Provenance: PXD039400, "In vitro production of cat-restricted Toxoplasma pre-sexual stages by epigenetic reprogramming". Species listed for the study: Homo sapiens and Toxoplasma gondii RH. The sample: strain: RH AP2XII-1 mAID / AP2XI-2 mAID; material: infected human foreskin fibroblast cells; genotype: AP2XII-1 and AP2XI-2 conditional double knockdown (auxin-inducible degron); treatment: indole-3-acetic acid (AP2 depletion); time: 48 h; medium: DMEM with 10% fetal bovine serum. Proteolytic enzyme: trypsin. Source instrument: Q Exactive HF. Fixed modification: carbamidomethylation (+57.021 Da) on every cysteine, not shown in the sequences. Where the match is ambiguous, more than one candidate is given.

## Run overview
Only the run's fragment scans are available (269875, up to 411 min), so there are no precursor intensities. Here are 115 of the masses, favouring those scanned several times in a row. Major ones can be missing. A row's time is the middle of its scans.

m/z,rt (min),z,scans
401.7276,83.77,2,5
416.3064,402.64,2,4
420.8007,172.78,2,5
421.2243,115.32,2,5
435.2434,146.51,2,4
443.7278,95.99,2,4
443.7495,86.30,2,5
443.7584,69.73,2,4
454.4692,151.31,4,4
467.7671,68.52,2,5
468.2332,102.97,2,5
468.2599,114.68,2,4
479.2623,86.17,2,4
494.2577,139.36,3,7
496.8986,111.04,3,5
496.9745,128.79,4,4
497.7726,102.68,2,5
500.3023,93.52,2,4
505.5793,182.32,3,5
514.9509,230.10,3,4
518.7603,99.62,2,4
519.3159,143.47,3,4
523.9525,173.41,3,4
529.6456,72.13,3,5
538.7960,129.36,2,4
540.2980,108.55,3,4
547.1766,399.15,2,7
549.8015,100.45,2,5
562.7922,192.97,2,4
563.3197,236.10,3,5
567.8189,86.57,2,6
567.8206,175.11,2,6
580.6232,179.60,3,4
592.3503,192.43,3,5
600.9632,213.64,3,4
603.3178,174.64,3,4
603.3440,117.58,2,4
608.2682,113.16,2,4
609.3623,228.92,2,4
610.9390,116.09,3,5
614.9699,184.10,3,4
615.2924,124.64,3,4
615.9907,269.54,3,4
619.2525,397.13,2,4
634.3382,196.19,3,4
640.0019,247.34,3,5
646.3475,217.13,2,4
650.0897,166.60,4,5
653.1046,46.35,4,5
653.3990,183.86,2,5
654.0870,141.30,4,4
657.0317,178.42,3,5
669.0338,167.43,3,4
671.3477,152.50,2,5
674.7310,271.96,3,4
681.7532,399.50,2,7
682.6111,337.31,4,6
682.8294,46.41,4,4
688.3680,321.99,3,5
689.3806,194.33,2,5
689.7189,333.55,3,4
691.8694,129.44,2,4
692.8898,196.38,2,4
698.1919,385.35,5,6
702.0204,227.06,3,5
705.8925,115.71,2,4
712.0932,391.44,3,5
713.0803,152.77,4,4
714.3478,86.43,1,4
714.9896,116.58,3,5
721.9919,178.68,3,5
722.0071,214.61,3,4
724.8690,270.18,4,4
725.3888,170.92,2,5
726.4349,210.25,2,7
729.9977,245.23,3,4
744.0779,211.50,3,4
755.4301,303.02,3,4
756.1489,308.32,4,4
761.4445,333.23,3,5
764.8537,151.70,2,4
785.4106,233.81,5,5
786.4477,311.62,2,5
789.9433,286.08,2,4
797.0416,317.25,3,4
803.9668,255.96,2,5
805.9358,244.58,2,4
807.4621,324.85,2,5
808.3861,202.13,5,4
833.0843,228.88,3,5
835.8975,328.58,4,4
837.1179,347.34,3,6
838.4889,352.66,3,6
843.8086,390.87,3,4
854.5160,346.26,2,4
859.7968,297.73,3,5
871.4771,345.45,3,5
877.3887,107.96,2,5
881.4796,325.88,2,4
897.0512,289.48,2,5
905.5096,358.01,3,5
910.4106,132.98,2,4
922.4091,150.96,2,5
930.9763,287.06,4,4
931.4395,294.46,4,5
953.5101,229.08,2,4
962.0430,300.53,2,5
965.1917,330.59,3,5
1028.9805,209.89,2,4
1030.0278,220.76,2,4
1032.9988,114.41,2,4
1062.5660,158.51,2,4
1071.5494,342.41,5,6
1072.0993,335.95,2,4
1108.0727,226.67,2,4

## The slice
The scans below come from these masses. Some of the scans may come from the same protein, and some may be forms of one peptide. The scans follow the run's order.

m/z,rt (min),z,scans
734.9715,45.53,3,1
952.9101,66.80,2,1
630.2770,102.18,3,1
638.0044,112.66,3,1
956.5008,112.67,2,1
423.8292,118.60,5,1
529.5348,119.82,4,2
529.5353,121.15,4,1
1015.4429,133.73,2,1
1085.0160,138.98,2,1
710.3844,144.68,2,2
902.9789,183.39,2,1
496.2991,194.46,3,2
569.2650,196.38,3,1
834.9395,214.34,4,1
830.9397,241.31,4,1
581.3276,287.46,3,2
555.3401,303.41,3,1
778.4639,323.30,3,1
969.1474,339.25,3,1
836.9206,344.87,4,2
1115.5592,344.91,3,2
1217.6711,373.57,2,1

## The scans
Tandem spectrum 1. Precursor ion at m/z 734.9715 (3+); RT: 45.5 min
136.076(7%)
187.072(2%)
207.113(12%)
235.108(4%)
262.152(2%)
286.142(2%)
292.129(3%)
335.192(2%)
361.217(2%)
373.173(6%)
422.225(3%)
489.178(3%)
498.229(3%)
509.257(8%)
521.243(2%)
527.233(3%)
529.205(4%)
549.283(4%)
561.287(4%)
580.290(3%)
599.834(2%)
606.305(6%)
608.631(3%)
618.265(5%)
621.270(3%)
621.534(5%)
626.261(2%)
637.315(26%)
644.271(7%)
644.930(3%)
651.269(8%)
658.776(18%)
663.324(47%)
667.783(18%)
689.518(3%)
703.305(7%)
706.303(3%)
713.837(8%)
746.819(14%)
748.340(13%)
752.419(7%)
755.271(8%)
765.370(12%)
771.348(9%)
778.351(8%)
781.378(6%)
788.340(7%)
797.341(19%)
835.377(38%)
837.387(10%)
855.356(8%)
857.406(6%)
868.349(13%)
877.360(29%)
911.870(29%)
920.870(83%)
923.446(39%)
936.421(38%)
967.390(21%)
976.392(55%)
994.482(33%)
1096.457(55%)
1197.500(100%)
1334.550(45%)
First choice: AYQSCTSAHTCTGDGGGMVSR
Confidence: almost certain
Competing matches: n/a
Fragment matches:
262.152 → y2
361.217 → y3
549.283 → y5
606.305 → y6
663.324 → y7
778.351 → y8
835.377 → y9
936.421 → y10
1096.457 → y11
1197.500 → y12
1334.550 → y13
667.783 → y13²⁺
703.305 → y14²⁺
746.819 → y15²⁺
797.341 → y16²⁺
877.360 → y17²⁺
920.870 → y18²⁺
235.108 → b2
658.776 → y13-H2O²⁺
788.340 → y16-H2O²⁺
868.349 → y17-H2O²⁺
911.870 → y18-H2O²⁺
976.392 → y19-NH3²⁺
207.113 → a2
292.129 → int(YQ)
136.076 → immonium Y
Likely also present: GEVSPSSPSTGPGAASAQGASSTSK (3+, m/z 735.68): b2 187.072, b3 286.142, y3 335.192, b4 373.173, y4 422.225, y5 509.257, y7 637.315, y8 765.370, y10 923.446, y11 994.482

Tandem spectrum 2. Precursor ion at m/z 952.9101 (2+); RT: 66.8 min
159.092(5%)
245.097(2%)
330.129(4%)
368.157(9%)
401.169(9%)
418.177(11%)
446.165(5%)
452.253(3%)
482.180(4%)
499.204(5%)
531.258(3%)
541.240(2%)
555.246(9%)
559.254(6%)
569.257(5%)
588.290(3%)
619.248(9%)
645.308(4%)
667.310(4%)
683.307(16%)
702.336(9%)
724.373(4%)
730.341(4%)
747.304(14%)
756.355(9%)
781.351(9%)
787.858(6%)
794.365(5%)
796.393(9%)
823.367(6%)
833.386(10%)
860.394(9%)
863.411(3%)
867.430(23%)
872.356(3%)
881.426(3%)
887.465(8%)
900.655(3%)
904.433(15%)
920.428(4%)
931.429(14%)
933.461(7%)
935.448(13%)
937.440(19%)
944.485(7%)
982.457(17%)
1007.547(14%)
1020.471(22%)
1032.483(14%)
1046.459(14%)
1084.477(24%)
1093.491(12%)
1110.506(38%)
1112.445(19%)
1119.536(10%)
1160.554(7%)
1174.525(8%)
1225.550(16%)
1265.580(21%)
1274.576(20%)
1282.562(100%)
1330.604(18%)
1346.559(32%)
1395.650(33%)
First choice: GSDWLGDQDAIQHM[+15.9949]CR
Confidence: almost certain
Competing matches: n/a
Fragment matches:
482.180 → y3
619.248 → y4
747.304 → y5
860.394 → y6
931.429 → y7
1046.459 → y8
1174.525 → y9
1346.559 → y11
823.367 → y13²⁺
446.165 → b4
559.254 → b5
555.246 → y4-CH4SO
683.307 → y5-CH4SO
796.393 → y6-CH4SO
867.430 → y7-CH4SO
982.457 → y8-CH4SO
1225.550 → y10-CH4SO
1282.562 → y11-CH4SO
1395.650 → y12-CH4SO
872.356 → y14-NH3²⁺
541.240 → b5-H2O
418.177 → a4
531.258 → a5
159.092 → immonium W
Likely also present: DDTPM[+15.9949]FVM[+15.9949]GVNNDQYK (2+, m/z 953.41): y5 667.310, y6 781.351, y8 937.440, y9 1084.477

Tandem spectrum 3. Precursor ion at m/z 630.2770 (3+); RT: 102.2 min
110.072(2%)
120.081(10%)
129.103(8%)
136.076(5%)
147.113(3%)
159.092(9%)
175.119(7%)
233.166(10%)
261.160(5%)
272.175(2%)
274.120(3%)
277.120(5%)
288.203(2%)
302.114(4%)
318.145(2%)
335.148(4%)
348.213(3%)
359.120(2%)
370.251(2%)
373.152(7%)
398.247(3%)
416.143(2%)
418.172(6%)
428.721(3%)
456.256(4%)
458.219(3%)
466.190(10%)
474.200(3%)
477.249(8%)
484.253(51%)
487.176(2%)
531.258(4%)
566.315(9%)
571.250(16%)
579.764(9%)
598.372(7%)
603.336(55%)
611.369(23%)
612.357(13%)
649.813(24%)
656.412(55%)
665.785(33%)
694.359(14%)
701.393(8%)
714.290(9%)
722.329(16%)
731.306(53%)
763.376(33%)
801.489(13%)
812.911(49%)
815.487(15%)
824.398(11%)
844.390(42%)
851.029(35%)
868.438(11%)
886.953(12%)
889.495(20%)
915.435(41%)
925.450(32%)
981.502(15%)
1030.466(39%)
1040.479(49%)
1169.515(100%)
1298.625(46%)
Relative to scan 2, the neutral mass is about 16.00 Da lighter. Moved by the same mass: that scan's y3 to 466.190, y6 to 844.390, y7 to 915.435, y8 to 1030.466.
First choice: GSDWLGDQDAIQHMCR
Confidence: almost certain
Competing matches: n/a
Fragment matches:
175.119 → y1
335.148 → y2
466.190 → y3
844.390 → y6
915.435 → y7
458.219 → y7²⁺
1030.466 → y8
579.764 → y9²⁺
665.785 → y11²⁺
722.329 → y12²⁺
731.306 → b7
714.290 → y5-NH3
571.250 → y9-NH3²⁺
359.120 → int(DQD)
416.143 → int(GDQD)
110.072 → immonium H
159.092 → immonium W

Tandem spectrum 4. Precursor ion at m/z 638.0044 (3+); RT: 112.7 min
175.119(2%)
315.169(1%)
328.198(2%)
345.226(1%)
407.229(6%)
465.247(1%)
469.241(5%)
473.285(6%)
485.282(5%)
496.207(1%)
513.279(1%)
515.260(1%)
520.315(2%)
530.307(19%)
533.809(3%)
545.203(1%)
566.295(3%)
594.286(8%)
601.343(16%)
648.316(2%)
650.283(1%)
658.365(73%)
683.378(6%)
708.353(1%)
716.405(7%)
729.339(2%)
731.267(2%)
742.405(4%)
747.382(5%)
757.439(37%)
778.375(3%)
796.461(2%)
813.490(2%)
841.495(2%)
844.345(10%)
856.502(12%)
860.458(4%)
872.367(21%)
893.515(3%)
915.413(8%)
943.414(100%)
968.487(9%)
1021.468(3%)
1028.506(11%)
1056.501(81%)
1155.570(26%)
First choice: VIDHEYDAIVVGAGGAGLR
Confidence: almost certain
Competing matches: n/a
Fragment matches:
175.119 → y1
345.226 → y3
473.285 → y5
530.307 → y6
601.343 → y7
658.365 → y8
757.439 → y9
856.502 → y10
465.247 → b4
594.286 → b5
943.414 → b8
1056.501 → b9
1155.570 → b10
328.198 → y3-NH3
513.279 → y6-NH3
566.295 → a5
1028.506 → a9
545.203 → int(DHEY)

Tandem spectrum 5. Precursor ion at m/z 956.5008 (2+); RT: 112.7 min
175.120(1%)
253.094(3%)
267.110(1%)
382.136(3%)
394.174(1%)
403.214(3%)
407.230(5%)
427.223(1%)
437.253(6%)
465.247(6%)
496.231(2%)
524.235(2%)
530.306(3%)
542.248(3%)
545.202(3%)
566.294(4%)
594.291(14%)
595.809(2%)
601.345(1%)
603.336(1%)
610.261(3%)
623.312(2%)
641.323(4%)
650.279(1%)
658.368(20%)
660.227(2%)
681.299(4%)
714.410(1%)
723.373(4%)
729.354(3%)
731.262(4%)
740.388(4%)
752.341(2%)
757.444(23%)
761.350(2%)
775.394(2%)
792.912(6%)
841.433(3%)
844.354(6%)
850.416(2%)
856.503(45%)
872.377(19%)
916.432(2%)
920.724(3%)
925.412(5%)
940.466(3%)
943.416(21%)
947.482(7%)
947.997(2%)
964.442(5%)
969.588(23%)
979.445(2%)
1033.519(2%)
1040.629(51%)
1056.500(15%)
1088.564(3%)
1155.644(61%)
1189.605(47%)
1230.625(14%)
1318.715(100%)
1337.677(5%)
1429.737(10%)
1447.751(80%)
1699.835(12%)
Same neutral mass as scan 4, in a different charge state and at about the same time. The peaks in common include that scan's b8, b9, y1, y6, y7, y8, y9 and y10.
First choice: VIDHEYDAIVVGAGGAGLR
Confidence: almost certain
Competing matches: n/a
Fragment matches:
175.120 → y1
530.306 → y6
601.345 → y7
658.368 → y8
757.444 → y9
856.503 → y10
969.588 → y11
1040.629 → y12
1155.644 → y13
1318.715 → y14
1447.751 → y15
792.912 → y16²⁺
1699.835 → y17
850.416 → y17²⁺
465.247 → b4
594.291 → b5
872.377 → b7
943.416 → b8
1056.500 → b9
1429.737 → y15-H2O
841.433 → y17-H2O²⁺
925.412 → b8-H2O
775.394 → b16-H2O²⁺
437.253 → a4
566.294 → a5
947.482 → precursor-H2O²⁺
947.997 → precursor-NH3²⁺
253.094 → int(DH)
267.110 → int(HE)
382.136 → int(DHE)
545.202 → int(DHEY)

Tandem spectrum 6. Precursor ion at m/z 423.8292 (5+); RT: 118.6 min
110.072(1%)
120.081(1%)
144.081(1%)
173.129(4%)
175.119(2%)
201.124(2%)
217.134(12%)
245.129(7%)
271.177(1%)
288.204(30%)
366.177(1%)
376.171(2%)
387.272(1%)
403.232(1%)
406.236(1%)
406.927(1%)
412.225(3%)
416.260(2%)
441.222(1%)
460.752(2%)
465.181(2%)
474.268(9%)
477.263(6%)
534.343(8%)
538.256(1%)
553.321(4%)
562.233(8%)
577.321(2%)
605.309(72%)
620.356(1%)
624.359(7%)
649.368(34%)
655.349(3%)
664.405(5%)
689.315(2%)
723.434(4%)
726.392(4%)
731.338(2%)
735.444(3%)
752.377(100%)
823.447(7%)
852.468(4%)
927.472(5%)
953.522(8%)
First choice: DHIHLDLTHLPPATLHER
Confidence: highly likely
Competing matches: n/a
Fragment matches:
175.119 → y1
441.222 → y3
655.349 → y5
726.392 → y6
823.447 → y7
412.225 → y7²⁺
460.752 → y8²⁺
366.177 → b3
731.338 → b6
927.472 → b8-H2O
110.072 → immonium H

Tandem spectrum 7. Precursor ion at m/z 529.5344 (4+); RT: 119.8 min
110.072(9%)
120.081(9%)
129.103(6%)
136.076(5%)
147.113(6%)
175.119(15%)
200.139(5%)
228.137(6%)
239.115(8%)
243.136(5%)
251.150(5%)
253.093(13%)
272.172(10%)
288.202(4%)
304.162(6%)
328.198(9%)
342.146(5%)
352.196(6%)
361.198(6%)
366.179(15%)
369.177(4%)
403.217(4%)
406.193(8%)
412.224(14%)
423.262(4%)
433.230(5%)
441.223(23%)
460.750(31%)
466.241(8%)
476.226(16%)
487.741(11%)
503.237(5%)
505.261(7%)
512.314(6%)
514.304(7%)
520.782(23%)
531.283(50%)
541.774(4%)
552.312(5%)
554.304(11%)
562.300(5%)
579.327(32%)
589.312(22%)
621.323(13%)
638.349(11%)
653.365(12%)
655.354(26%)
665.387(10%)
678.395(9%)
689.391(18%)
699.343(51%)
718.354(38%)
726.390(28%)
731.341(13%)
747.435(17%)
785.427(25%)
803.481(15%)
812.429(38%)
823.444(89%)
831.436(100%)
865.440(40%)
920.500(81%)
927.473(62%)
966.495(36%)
The same neutral mass as scan 6, at another charge. The peaks in common include that scan's b6, y1, y3, y5, y6, y7, y7²⁺ and y8²⁺.
First choice: DHIHLDLTHLPPATLHER
Confidence: almost certain
Competing matches: n/a
Fragment matches:
175.119 → y1
304.162 → y2
441.223 → y3
554.304 → y4
655.354 → y5
726.390 → y6
823.444 → y7
412.224 → y7²⁺
920.500 → y8
460.750 → y8²⁺
253.093 → b2
366.179 → b3
503.237 → b4
731.341 → b6
541.774 → b9²⁺
403.217 → y7-H2O²⁺
927.473 → b8-H2O
589.312 → b10-H2O²⁺
352.196 → int(LTH)
110.072 → immonium H

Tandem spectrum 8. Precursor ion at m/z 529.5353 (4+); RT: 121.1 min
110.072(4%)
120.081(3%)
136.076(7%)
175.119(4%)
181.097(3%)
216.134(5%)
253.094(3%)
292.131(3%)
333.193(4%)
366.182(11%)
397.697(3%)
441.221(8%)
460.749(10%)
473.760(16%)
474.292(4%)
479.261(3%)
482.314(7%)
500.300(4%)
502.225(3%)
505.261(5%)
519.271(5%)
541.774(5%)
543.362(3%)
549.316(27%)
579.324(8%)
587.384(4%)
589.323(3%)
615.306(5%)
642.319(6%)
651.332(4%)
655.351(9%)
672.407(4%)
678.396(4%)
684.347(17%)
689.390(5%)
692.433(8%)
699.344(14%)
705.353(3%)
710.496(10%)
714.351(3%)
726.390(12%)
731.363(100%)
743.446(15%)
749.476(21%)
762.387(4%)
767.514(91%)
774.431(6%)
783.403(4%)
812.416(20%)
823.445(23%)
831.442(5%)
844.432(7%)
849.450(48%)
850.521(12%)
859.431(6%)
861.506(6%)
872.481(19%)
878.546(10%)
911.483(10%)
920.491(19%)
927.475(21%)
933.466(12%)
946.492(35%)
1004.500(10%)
Same neutral mass as scan 6, in a different charge state, but 3 min later. Recurring here: that scan's b3, y1, y3, y5, y6, y7 and y8²⁺.
First choice: DHIHLDLTHLPPATLHER
Confidence: almost certain
Competing matches: n/a
Fragment matches:
175.119 → y1
441.221 → y3
655.351 → y5
726.390 → y6
823.445 → y7
920.491 → y8
460.749 → y8²⁺
253.094 → b2
366.182 → b3
844.432 → b7
541.774 → b9²⁺
927.475 → b8-H2O
110.072 → immonium H

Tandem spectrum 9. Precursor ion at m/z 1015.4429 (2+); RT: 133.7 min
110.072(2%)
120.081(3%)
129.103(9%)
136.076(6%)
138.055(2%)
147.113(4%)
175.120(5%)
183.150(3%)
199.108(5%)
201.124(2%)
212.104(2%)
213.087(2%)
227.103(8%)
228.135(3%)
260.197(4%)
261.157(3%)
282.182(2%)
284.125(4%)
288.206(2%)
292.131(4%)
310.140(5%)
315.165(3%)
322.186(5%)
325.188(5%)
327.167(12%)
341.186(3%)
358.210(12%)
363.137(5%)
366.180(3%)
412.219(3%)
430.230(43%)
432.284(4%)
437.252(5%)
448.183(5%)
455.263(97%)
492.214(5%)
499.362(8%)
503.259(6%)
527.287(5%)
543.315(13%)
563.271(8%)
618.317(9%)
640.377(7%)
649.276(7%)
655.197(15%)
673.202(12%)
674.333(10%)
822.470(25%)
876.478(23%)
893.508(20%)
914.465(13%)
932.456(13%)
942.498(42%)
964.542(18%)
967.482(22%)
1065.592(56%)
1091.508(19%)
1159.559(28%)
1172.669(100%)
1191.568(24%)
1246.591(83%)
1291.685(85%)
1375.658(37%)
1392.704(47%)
First choice: no reliable match

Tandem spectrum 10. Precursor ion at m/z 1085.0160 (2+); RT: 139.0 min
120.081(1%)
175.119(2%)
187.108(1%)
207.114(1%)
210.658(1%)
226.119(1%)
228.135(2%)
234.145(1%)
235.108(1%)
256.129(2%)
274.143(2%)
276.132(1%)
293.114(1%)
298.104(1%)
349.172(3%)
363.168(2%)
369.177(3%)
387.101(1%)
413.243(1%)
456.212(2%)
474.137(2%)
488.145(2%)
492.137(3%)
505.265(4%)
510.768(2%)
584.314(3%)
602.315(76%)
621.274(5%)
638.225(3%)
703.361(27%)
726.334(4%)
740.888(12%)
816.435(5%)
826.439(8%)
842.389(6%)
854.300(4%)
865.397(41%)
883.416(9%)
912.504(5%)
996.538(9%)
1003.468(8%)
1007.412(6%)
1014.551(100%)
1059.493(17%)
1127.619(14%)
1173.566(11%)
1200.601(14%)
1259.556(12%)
First choice: no confident match

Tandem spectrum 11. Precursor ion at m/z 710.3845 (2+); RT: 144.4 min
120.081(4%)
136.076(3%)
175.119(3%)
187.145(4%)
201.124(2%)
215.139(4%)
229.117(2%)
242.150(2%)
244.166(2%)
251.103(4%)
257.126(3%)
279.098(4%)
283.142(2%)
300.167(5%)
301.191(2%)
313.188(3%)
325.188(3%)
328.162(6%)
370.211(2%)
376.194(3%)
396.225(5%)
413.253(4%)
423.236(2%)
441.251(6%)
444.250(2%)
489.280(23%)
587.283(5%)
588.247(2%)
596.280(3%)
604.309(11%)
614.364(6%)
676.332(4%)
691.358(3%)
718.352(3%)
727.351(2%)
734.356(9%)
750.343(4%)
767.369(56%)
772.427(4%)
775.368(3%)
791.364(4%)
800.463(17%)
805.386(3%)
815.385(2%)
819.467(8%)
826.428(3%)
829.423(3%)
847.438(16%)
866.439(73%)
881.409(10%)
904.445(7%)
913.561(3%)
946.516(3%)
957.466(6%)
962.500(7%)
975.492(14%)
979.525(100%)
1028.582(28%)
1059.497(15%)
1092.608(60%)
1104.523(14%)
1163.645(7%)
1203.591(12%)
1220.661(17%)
First choice: GAAGALLVYDISNR
Confidence: almost certain
Competing matches: n/a
Fragment matches:
175.119 → y1
376.194 → y3
489.280 → y4
604.309 → y5
767.369 → y6
866.439 → y7
979.525 → y8
1092.608 → y9
1163.645 → y10
1220.661 → y11
257.126 → b4
328.162 → b5
441.251 → b6
587.283 → y5-NH3
750.343 → y6-NH3
962.500 → y8-NH3
423.236 → b6-H2O
300.167 → a5
413.253 → a6
201.124 → int(IS)
229.117 → int(DI)
242.150 → int(GAL)
251.103 → int(YD-CO)
279.098 → int(YD)
313.188 → int(AGAL)
136.076 → immonium Y

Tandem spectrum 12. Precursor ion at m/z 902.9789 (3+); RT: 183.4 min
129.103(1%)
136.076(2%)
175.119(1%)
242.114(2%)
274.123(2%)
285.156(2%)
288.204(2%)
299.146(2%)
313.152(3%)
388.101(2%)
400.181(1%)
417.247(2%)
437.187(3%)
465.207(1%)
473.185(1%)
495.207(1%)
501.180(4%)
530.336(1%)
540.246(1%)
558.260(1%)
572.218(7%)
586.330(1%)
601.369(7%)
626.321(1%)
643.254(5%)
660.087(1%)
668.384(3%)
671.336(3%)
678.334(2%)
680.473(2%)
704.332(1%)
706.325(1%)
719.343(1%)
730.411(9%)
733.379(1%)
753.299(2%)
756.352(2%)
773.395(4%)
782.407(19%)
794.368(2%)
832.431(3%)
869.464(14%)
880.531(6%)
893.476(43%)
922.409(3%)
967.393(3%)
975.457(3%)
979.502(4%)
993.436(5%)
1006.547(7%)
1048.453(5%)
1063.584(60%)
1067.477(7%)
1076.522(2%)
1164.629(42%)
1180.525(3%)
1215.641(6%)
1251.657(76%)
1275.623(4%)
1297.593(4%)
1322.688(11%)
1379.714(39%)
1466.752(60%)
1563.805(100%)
First choice: not identified
Some peaks fit a peptide that may have been co-isolated: AAVPSGASTGIYEALELR (2+, m/z 902.98): y1 175.119, y2 288.204, y3 417.247, y5 601.369, y6 730.411, y7 893.476, y9 1063.584, y10 1164.629, y11 1251.657, b14 1275.623, y12 1322.688, y13 1379.714, y14 1466.752, y15 1563.805

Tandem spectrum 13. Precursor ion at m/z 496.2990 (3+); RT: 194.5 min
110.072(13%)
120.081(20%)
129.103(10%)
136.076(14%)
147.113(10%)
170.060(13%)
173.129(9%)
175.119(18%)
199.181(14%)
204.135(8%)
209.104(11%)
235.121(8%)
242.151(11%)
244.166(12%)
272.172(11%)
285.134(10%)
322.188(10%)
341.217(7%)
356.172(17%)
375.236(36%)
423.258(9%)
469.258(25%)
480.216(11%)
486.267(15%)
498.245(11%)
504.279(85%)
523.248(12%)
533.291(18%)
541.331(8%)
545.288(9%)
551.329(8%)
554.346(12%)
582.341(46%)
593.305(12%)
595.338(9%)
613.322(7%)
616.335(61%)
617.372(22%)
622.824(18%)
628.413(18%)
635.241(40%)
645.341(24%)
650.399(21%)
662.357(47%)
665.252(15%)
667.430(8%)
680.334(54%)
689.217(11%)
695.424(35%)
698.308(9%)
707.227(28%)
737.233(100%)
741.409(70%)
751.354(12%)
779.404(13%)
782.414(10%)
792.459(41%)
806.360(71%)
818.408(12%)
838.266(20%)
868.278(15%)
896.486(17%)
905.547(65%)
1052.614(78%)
First choice: IIAHFLIQQYLK
Confidence: almost certain
Competing matches: n/a
Fragment matches:
147.113 → y1
423.258 → y3
792.459 → y6
905.547 → y7
1052.614 → y8
595.338 → y9²⁺
582.341 → b5
695.424 → b6
129.103 → y1-H2O
662.357 → y5-NH3
199.181 → a2
554.346 → a5
667.430 → a6
322.188 → int(IAH)
356.172 → int(AHF)
469.258 → int(IAHF)
110.072 → immonium H
120.081 → immonium F
136.076 → immonium Y

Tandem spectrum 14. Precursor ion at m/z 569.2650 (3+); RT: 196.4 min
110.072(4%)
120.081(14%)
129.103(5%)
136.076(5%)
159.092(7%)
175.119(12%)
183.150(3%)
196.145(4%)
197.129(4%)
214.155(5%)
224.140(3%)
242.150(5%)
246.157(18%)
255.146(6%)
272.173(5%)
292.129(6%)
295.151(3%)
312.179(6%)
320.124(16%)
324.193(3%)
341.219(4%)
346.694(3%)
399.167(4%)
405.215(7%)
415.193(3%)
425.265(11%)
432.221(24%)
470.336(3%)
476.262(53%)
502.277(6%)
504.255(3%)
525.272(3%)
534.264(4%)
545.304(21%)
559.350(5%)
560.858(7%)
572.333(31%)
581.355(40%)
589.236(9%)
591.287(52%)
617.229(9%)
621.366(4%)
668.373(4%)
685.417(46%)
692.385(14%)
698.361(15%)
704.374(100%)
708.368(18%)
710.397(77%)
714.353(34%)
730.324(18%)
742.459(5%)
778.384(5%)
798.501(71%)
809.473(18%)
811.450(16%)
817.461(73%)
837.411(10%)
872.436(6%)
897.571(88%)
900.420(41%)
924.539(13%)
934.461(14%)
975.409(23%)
First choice: DSYNHLMNWLADAR
Confidence: almost certain
Competing matches: n/a
Fragment matches:
175.119 → y1
246.157 → y2
432.221 → y4
545.304 → y5
617.229 → b5
730.324 → b6
975.409 → b8
415.193 → y4-NH3
714.353 → y6-NH3
589.236 → a5
110.072 → immonium H
136.076 → immonium Y
159.092 → immonium W

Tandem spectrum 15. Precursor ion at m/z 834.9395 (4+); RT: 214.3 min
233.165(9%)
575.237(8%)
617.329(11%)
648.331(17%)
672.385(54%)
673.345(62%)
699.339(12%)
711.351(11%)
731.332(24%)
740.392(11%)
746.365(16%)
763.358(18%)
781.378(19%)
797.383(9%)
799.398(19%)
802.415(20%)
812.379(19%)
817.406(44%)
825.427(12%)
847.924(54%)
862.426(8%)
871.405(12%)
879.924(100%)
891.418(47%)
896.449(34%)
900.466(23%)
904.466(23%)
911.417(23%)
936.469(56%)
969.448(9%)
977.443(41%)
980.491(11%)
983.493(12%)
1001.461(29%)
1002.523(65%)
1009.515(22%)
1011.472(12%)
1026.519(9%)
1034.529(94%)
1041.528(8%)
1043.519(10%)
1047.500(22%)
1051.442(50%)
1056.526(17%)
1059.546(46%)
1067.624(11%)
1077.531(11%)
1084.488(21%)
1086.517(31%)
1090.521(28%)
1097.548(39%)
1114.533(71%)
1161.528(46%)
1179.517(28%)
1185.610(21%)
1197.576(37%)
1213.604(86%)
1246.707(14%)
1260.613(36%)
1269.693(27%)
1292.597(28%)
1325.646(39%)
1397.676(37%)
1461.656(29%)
First choice: IFAGVNAEKEPIPVLPTVHYNM[+15.9949]GGIPTNWR
Confidence: highly likely
Competing matches: n/a
Fragment matches:
673.345 → y5
900.466 → y8
1047.500 → y9
1161.528 → y10
1461.656 → y12
731.332 → y12²⁺
879.924 → y15²⁺
936.469 → y16²⁺
1034.529 → y18²⁺
983.493 → y26³⁺
1002.523 → y27³⁺
802.415 → b8
1059.546 → b10
1269.693 → b12
825.427 → y7-H2O
1097.548 → y10-CH4SO
1260.613 → y11-CH4SO
1397.676 → y12-CH4SO
699.339 → y12-CH4SO²⁺
847.924 → y15-CH4SO²⁺
871.405 → y15-NH3²⁺
904.466 → y16-CH4SO²⁺
1041.528 → b10-H2O
233.165 → a2

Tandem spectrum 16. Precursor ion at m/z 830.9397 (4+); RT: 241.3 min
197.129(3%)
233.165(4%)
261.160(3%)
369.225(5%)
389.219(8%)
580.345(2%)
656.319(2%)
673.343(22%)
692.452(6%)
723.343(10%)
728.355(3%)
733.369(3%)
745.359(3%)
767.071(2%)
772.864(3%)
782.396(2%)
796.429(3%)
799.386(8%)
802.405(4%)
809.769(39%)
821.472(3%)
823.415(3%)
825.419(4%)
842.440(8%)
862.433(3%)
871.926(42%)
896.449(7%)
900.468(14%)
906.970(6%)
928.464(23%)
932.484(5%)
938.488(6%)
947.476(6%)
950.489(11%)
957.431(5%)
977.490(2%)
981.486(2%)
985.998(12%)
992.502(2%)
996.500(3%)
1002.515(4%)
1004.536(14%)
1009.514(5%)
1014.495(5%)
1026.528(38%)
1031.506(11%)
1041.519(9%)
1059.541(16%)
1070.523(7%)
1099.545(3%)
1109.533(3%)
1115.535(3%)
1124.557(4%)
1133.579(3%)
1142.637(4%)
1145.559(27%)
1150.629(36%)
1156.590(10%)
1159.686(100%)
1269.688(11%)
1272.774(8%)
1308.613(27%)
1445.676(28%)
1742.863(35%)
Against scan 15, the neutral mass is about 16.00 Da lighter. Shared peaks include scan 15's b8, b10, b12, y5 and y8. Moved by the same mass, divided by the ion's charge: that scan's y9 to 1031.506, y12 to 1445.676, y12²⁺ to 723.343, y15²⁺ to 871.926, y16²⁺ to 928.464.
First choice: IFAGVNAEKEPIPVLPTVHYNMGGIPTNWR
Confidence: almost certain
Competing matches: n/a
Fragment matches:
673.343 → y5
900.468 → y8
1031.506 → y9
1145.559 → y10
1308.613 → y11
1445.676 → y12
723.343 → y12²⁺
772.864 → y13²⁺
823.415 → y14²⁺
1742.863 → y15
871.926 → y15²⁺
928.464 → y16²⁺
1026.528 → y18²⁺
261.160 → b2
389.219 → b4
802.405 → b8
1059.541 → b10
1156.590 → b11
1269.688 → b12
656.319 → y5-NH3
1014.495 → y9-NH3
1041.519 → b10-H2O
233.165 → a2
197.129 → int(PV)

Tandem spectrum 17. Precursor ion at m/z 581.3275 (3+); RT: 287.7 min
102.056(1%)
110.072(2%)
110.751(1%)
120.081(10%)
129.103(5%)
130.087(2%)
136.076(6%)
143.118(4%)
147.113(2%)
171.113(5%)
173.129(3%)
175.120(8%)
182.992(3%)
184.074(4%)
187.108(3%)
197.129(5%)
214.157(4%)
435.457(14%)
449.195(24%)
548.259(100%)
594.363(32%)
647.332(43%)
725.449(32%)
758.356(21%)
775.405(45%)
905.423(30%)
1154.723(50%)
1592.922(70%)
First choice: QIVLTGILEQVVNCR
Confidence: highly likely
Competing matches: n/a
Fragment matches:
175.120 → y1
449.195 → y3
548.259 → y4
647.332 → y5
594.363 → b6-H2O
214.157 → a2
143.118 → int(GI-CO)
171.113 → int(GI)
102.056 → immonium E

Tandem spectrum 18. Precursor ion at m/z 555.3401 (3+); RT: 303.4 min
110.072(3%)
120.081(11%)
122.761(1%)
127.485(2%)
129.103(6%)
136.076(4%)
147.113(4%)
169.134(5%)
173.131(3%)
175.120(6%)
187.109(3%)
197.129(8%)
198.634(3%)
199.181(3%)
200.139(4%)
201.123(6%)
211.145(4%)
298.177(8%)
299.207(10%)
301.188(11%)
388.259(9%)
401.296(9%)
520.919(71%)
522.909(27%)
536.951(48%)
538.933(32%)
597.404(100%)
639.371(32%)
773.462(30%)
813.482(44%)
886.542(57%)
First choice: TPVVLELVTDPVILR
Confidence: highly likely
Competing matches: n/a
Fragment matches:
175.120 → y1
597.404 → y5
299.207 → y5²⁺
813.482 → y7
298.177 → b3
639.371 → b6
773.462 → y14-NH3²⁺
169.134 → int(PV-CO)
197.129 → int(PV)
201.123 → int(VT)

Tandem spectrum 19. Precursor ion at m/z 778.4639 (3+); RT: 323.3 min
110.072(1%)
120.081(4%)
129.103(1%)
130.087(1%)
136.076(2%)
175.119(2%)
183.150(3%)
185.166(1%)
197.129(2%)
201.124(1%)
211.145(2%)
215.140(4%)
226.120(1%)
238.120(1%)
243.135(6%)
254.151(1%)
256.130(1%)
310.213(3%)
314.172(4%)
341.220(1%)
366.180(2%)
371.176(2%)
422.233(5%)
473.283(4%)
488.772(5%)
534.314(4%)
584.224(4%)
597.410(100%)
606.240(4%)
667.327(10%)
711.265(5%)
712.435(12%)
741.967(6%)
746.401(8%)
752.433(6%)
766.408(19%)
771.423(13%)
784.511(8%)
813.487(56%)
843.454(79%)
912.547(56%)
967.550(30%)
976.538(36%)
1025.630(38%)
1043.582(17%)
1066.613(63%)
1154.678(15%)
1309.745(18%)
Relative to scan 18, the neutral mass is about 669.37 Da heavier. Recurring here: that scan's y1, y5 and y7. Moved by the same mass: scan 18's b3 to 967.550 (b9 here).
First choice: LEALDKTPVVLELVTDPVILR
Confidence: almost certain
Competing matches: n/a
Fragment matches:
175.119 → y1
597.410 → y5
712.435 → y6
813.487 → y7
912.547 → y8
1025.630 → y9
1154.678 → y10
243.135 → b2
314.172 → b3
771.423 → b7
967.550 → b9
1066.613 → b10
752.433 → b14-NH3²⁺
215.140 → a2
197.129 → int(PV)
201.124 → int(VT)
310.213 → int(PVI)

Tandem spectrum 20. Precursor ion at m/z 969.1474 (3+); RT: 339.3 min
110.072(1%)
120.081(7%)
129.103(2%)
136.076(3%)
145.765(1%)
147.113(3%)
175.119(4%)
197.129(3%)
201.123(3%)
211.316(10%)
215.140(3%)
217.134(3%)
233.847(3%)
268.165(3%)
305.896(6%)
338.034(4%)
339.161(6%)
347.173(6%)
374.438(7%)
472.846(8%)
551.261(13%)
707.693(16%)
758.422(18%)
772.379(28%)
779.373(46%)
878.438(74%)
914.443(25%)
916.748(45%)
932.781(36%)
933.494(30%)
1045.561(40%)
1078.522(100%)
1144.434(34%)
First choice: FAQENDILFLETSAFTGEGVEDVFVK
Confidence: about even
Competing matches: n/a
Fragment matches:
147.113 → y1
197.129 → y3²⁺
347.173 → b3
1078.522 → b9
129.103 → y1-H2O
120.081 → immonium F

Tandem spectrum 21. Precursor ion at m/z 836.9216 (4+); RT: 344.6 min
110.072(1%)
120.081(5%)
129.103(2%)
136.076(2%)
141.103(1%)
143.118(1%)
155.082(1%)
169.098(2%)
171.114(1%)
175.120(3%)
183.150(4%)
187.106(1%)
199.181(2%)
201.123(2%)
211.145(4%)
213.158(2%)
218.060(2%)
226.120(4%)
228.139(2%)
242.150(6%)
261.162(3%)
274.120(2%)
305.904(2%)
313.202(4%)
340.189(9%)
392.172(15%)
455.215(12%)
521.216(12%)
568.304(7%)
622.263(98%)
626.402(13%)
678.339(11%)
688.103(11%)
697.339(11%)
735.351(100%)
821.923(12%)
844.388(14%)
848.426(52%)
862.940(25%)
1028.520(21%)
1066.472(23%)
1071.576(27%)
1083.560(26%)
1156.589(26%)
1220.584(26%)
First choice: AGLPLEDLEFVQFHPTGIFPAGCLITEGCR
Confidence: highly likely
Competing matches: n/a
Fragment matches:
175.120 → y1
392.172 → y3
521.216 → y4
622.263 → y5
735.351 → y6
848.426 → y7
678.339 → y18³⁺
242.150 → b3
141.103 → int(PA-CO)
143.118 → int(GL-CO)
169.098 → int(PA)
171.114 → int(GL)
183.150 → int(LP-CO)
211.145 → int(LP)
218.060 → int(GC)
226.120 → int(PAG)
261.162 → int(IF)
340.189 → int(PLE)
455.215 → int(PLED)
568.304 → int(PLEDL)
697.339 → int(PLEDLE)
110.072 → immonium H
120.081 → immonium F

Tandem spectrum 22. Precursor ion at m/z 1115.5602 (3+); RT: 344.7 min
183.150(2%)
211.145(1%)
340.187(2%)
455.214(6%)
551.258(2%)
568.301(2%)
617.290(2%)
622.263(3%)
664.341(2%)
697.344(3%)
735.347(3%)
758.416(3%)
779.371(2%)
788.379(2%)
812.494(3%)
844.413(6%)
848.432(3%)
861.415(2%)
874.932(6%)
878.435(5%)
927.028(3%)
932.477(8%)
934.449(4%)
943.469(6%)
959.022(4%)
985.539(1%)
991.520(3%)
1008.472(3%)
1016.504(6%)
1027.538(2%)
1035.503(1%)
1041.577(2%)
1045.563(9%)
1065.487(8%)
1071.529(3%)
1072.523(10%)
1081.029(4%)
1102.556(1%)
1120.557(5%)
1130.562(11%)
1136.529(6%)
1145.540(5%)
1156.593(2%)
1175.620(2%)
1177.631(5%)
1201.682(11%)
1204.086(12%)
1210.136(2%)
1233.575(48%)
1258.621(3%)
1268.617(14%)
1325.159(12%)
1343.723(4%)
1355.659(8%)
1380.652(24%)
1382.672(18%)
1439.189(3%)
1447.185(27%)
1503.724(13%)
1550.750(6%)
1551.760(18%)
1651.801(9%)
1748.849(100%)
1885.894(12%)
Same neutral mass as scan 21, at another charge and at about the same time. Shared peaks include scan 21's y5, y6 and y7.
First choice: AGLPLEDLEFVQFHPTGIFPAGCLITEGCR
Confidence: almost certain
Competing matches: n/a
Fragment matches:
622.263 → y5
735.347 → y6
848.432 → y7
1008.472 → y8
1065.487 → y9
1136.529 → y10
1233.575 → y11
617.290 → y11²⁺
1380.652 → y12
1550.750 → y14
1651.801 → y15
1748.849 → y16
874.932 → y16²⁺
1885.894 → y17
943.469 → y17²⁺
1081.029 → y19²⁺
1130.562 → y20²⁺
1204.086 → y21²⁺
1268.617 → y22²⁺
1325.159 → y23²⁺
1382.672 → y24²⁺
1447.185 → y25²⁺
1503.724 → y26²⁺
934.449 → y17-H2O²⁺
1072.523 → y19-NH3²⁺
183.150 → int(LP-CO)
211.145 → int(LP)
340.187 → int(PLE)
455.214 → int(PLED)
568.301 → int(PLEDL)
697.344 → int(PLEDLE)

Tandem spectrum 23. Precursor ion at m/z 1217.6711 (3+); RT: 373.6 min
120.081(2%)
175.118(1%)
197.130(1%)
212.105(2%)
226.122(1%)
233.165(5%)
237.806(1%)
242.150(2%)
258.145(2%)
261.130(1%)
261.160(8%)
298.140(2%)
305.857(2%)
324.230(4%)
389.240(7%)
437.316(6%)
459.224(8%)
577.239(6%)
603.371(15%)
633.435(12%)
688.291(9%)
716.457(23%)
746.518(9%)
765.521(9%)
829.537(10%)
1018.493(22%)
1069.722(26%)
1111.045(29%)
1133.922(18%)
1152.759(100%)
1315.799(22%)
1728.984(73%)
First choice: no confident match
Some peaks fit a peptide that may have been co-isolated: FLESVEGNQNYPLLLLTLLEK (2+, m/z 1217.17): b2 261.160, y3 389.240, y5 603.371, y6 716.457, y7 829.537, y10 1152.759, y15 1728.984

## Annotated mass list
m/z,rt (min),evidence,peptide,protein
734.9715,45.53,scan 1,AYQSCTSAHTCTGDGGGMVSR,"Succinate dehydrogenase [ubiquinone] flavoprotein subunit, mitochondrial (B9PZU5)"
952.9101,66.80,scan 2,GSDWLGDQDAIQHM[+15.9949]CR,"Succinate dehydrogenase [ubiquinone] flavoprotein subunit, mitochondrial (B9PZU5)"
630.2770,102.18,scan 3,GSDWLGDQDAIQHMCR,"Succinate dehydrogenase [ubiquinone] flavoprotein subunit, mitochondrial (B9PZU5)"
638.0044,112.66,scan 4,VIDHEYDAIVVGAGGAGLR,"Succinate dehydrogenase [ubiquinone] flavoprotein subunit, mitochondrial (B9PZU5)"
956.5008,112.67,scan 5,VIDHEYDAIVVGAGGAGLR,"Succinate dehydrogenase [ubiquinone] flavoprotein subunit, mitochondrial (B9PZU5)"
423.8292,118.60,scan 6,DHIHLDLTHLPPATLHER,"Succinate dehydrogenase [ubiquinone] flavoprotein subunit, mitochondrial (B9PZU5)"
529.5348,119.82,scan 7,DHIHLDLTHLPPATLHER,"Succinate dehydrogenase [ubiquinone] flavoprotein subunit, mitochondrial (B9PZU5)"
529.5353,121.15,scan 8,DHIHLDLTHLPPATLHER,"Succinate dehydrogenase [ubiquinone] flavoprotein subunit, mitochondrial (B9PZU5)"
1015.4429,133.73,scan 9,unlabelled,-
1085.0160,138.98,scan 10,unlabelled,-
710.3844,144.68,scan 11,GAAGALLVYDISNR,Ras family domain-containing protein (B9PLD0)
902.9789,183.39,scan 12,unlabelled,-
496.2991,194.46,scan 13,IIAHFLIQQYLK,RECQL
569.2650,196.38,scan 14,DSYNHLMNWLADAR,Ras family domain-containing protein (B9PLD0)
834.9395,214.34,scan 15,IFAGVNAEKEPIPVLPTVHYNM[+15.9949]GGIPTNWR,"Succinate dehydrogenase [ubiquinone] flavoprotein subunit, mitochondrial (B9PZU5)"
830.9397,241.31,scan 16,IFAGVNAEKEPIPVLPTVHYNMGGIPTNWR,"Succinate dehydrogenase [ubiquinone] flavoprotein subunit, mitochondrial (B9PZU5)"
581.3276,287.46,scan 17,QIVLTGILEQVVNCR,VPS35
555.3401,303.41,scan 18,TPVVLELVTDPVILR,Putative dense granule protein GRA12 (V4Z887)
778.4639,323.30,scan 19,LEALDKTPVVLELVTDPVILR,Putative dense granule protein GRA12 (V4Z887)
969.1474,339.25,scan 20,FAQENDILFLETSAFTGEGVEDVFVK (uncertain),"Ras family domain-containing protein (B9PLD0), if the peptide is right"
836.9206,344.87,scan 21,AGLPLEDLEFVQFHPTGIFPAGCLITEGCR,"Succinate dehydrogenase [ubiquinone] flavoprotein subunit, mitochondrial (B9PZU5)"
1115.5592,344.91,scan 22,AGLPLEDLEFVQFHPTGIFPAGCLITEGCR,"Succinate dehydrogenase [ubiquinone] flavoprotein subunit, mitochondrial (B9PZU5)"
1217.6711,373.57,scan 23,unlabelled,-

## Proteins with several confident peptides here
- Scans 1, 2, 3, 4, 5, 6, 7, 8, 15, 16, 21 and 22: 6 peptides of Succinate dehydrogenase [ubiquinone] flavoprotein subunit, mitochondrial (BN1205_030210, B9PZU5, Toxoplasma gondii). These scans cover residues 69-87, 141-156, 278-328, 378-395 and 405-434 of its 669 residues.
- Scans 11 and 14: 2 peptides of Ras family domain-containing protein (BN1205_077210, B9PLD0, Toxoplasma gondii). These scans cover residues 86-113 of its 214 residues. Scan 20 may belong here too.
- Scans 18 and 19: 2 peptides of Putative dense granule protein GRA12 (BN1205_055400, V4Z887, Toxoplasma gondii). These scans cover residues 354-374 of its 383 residues.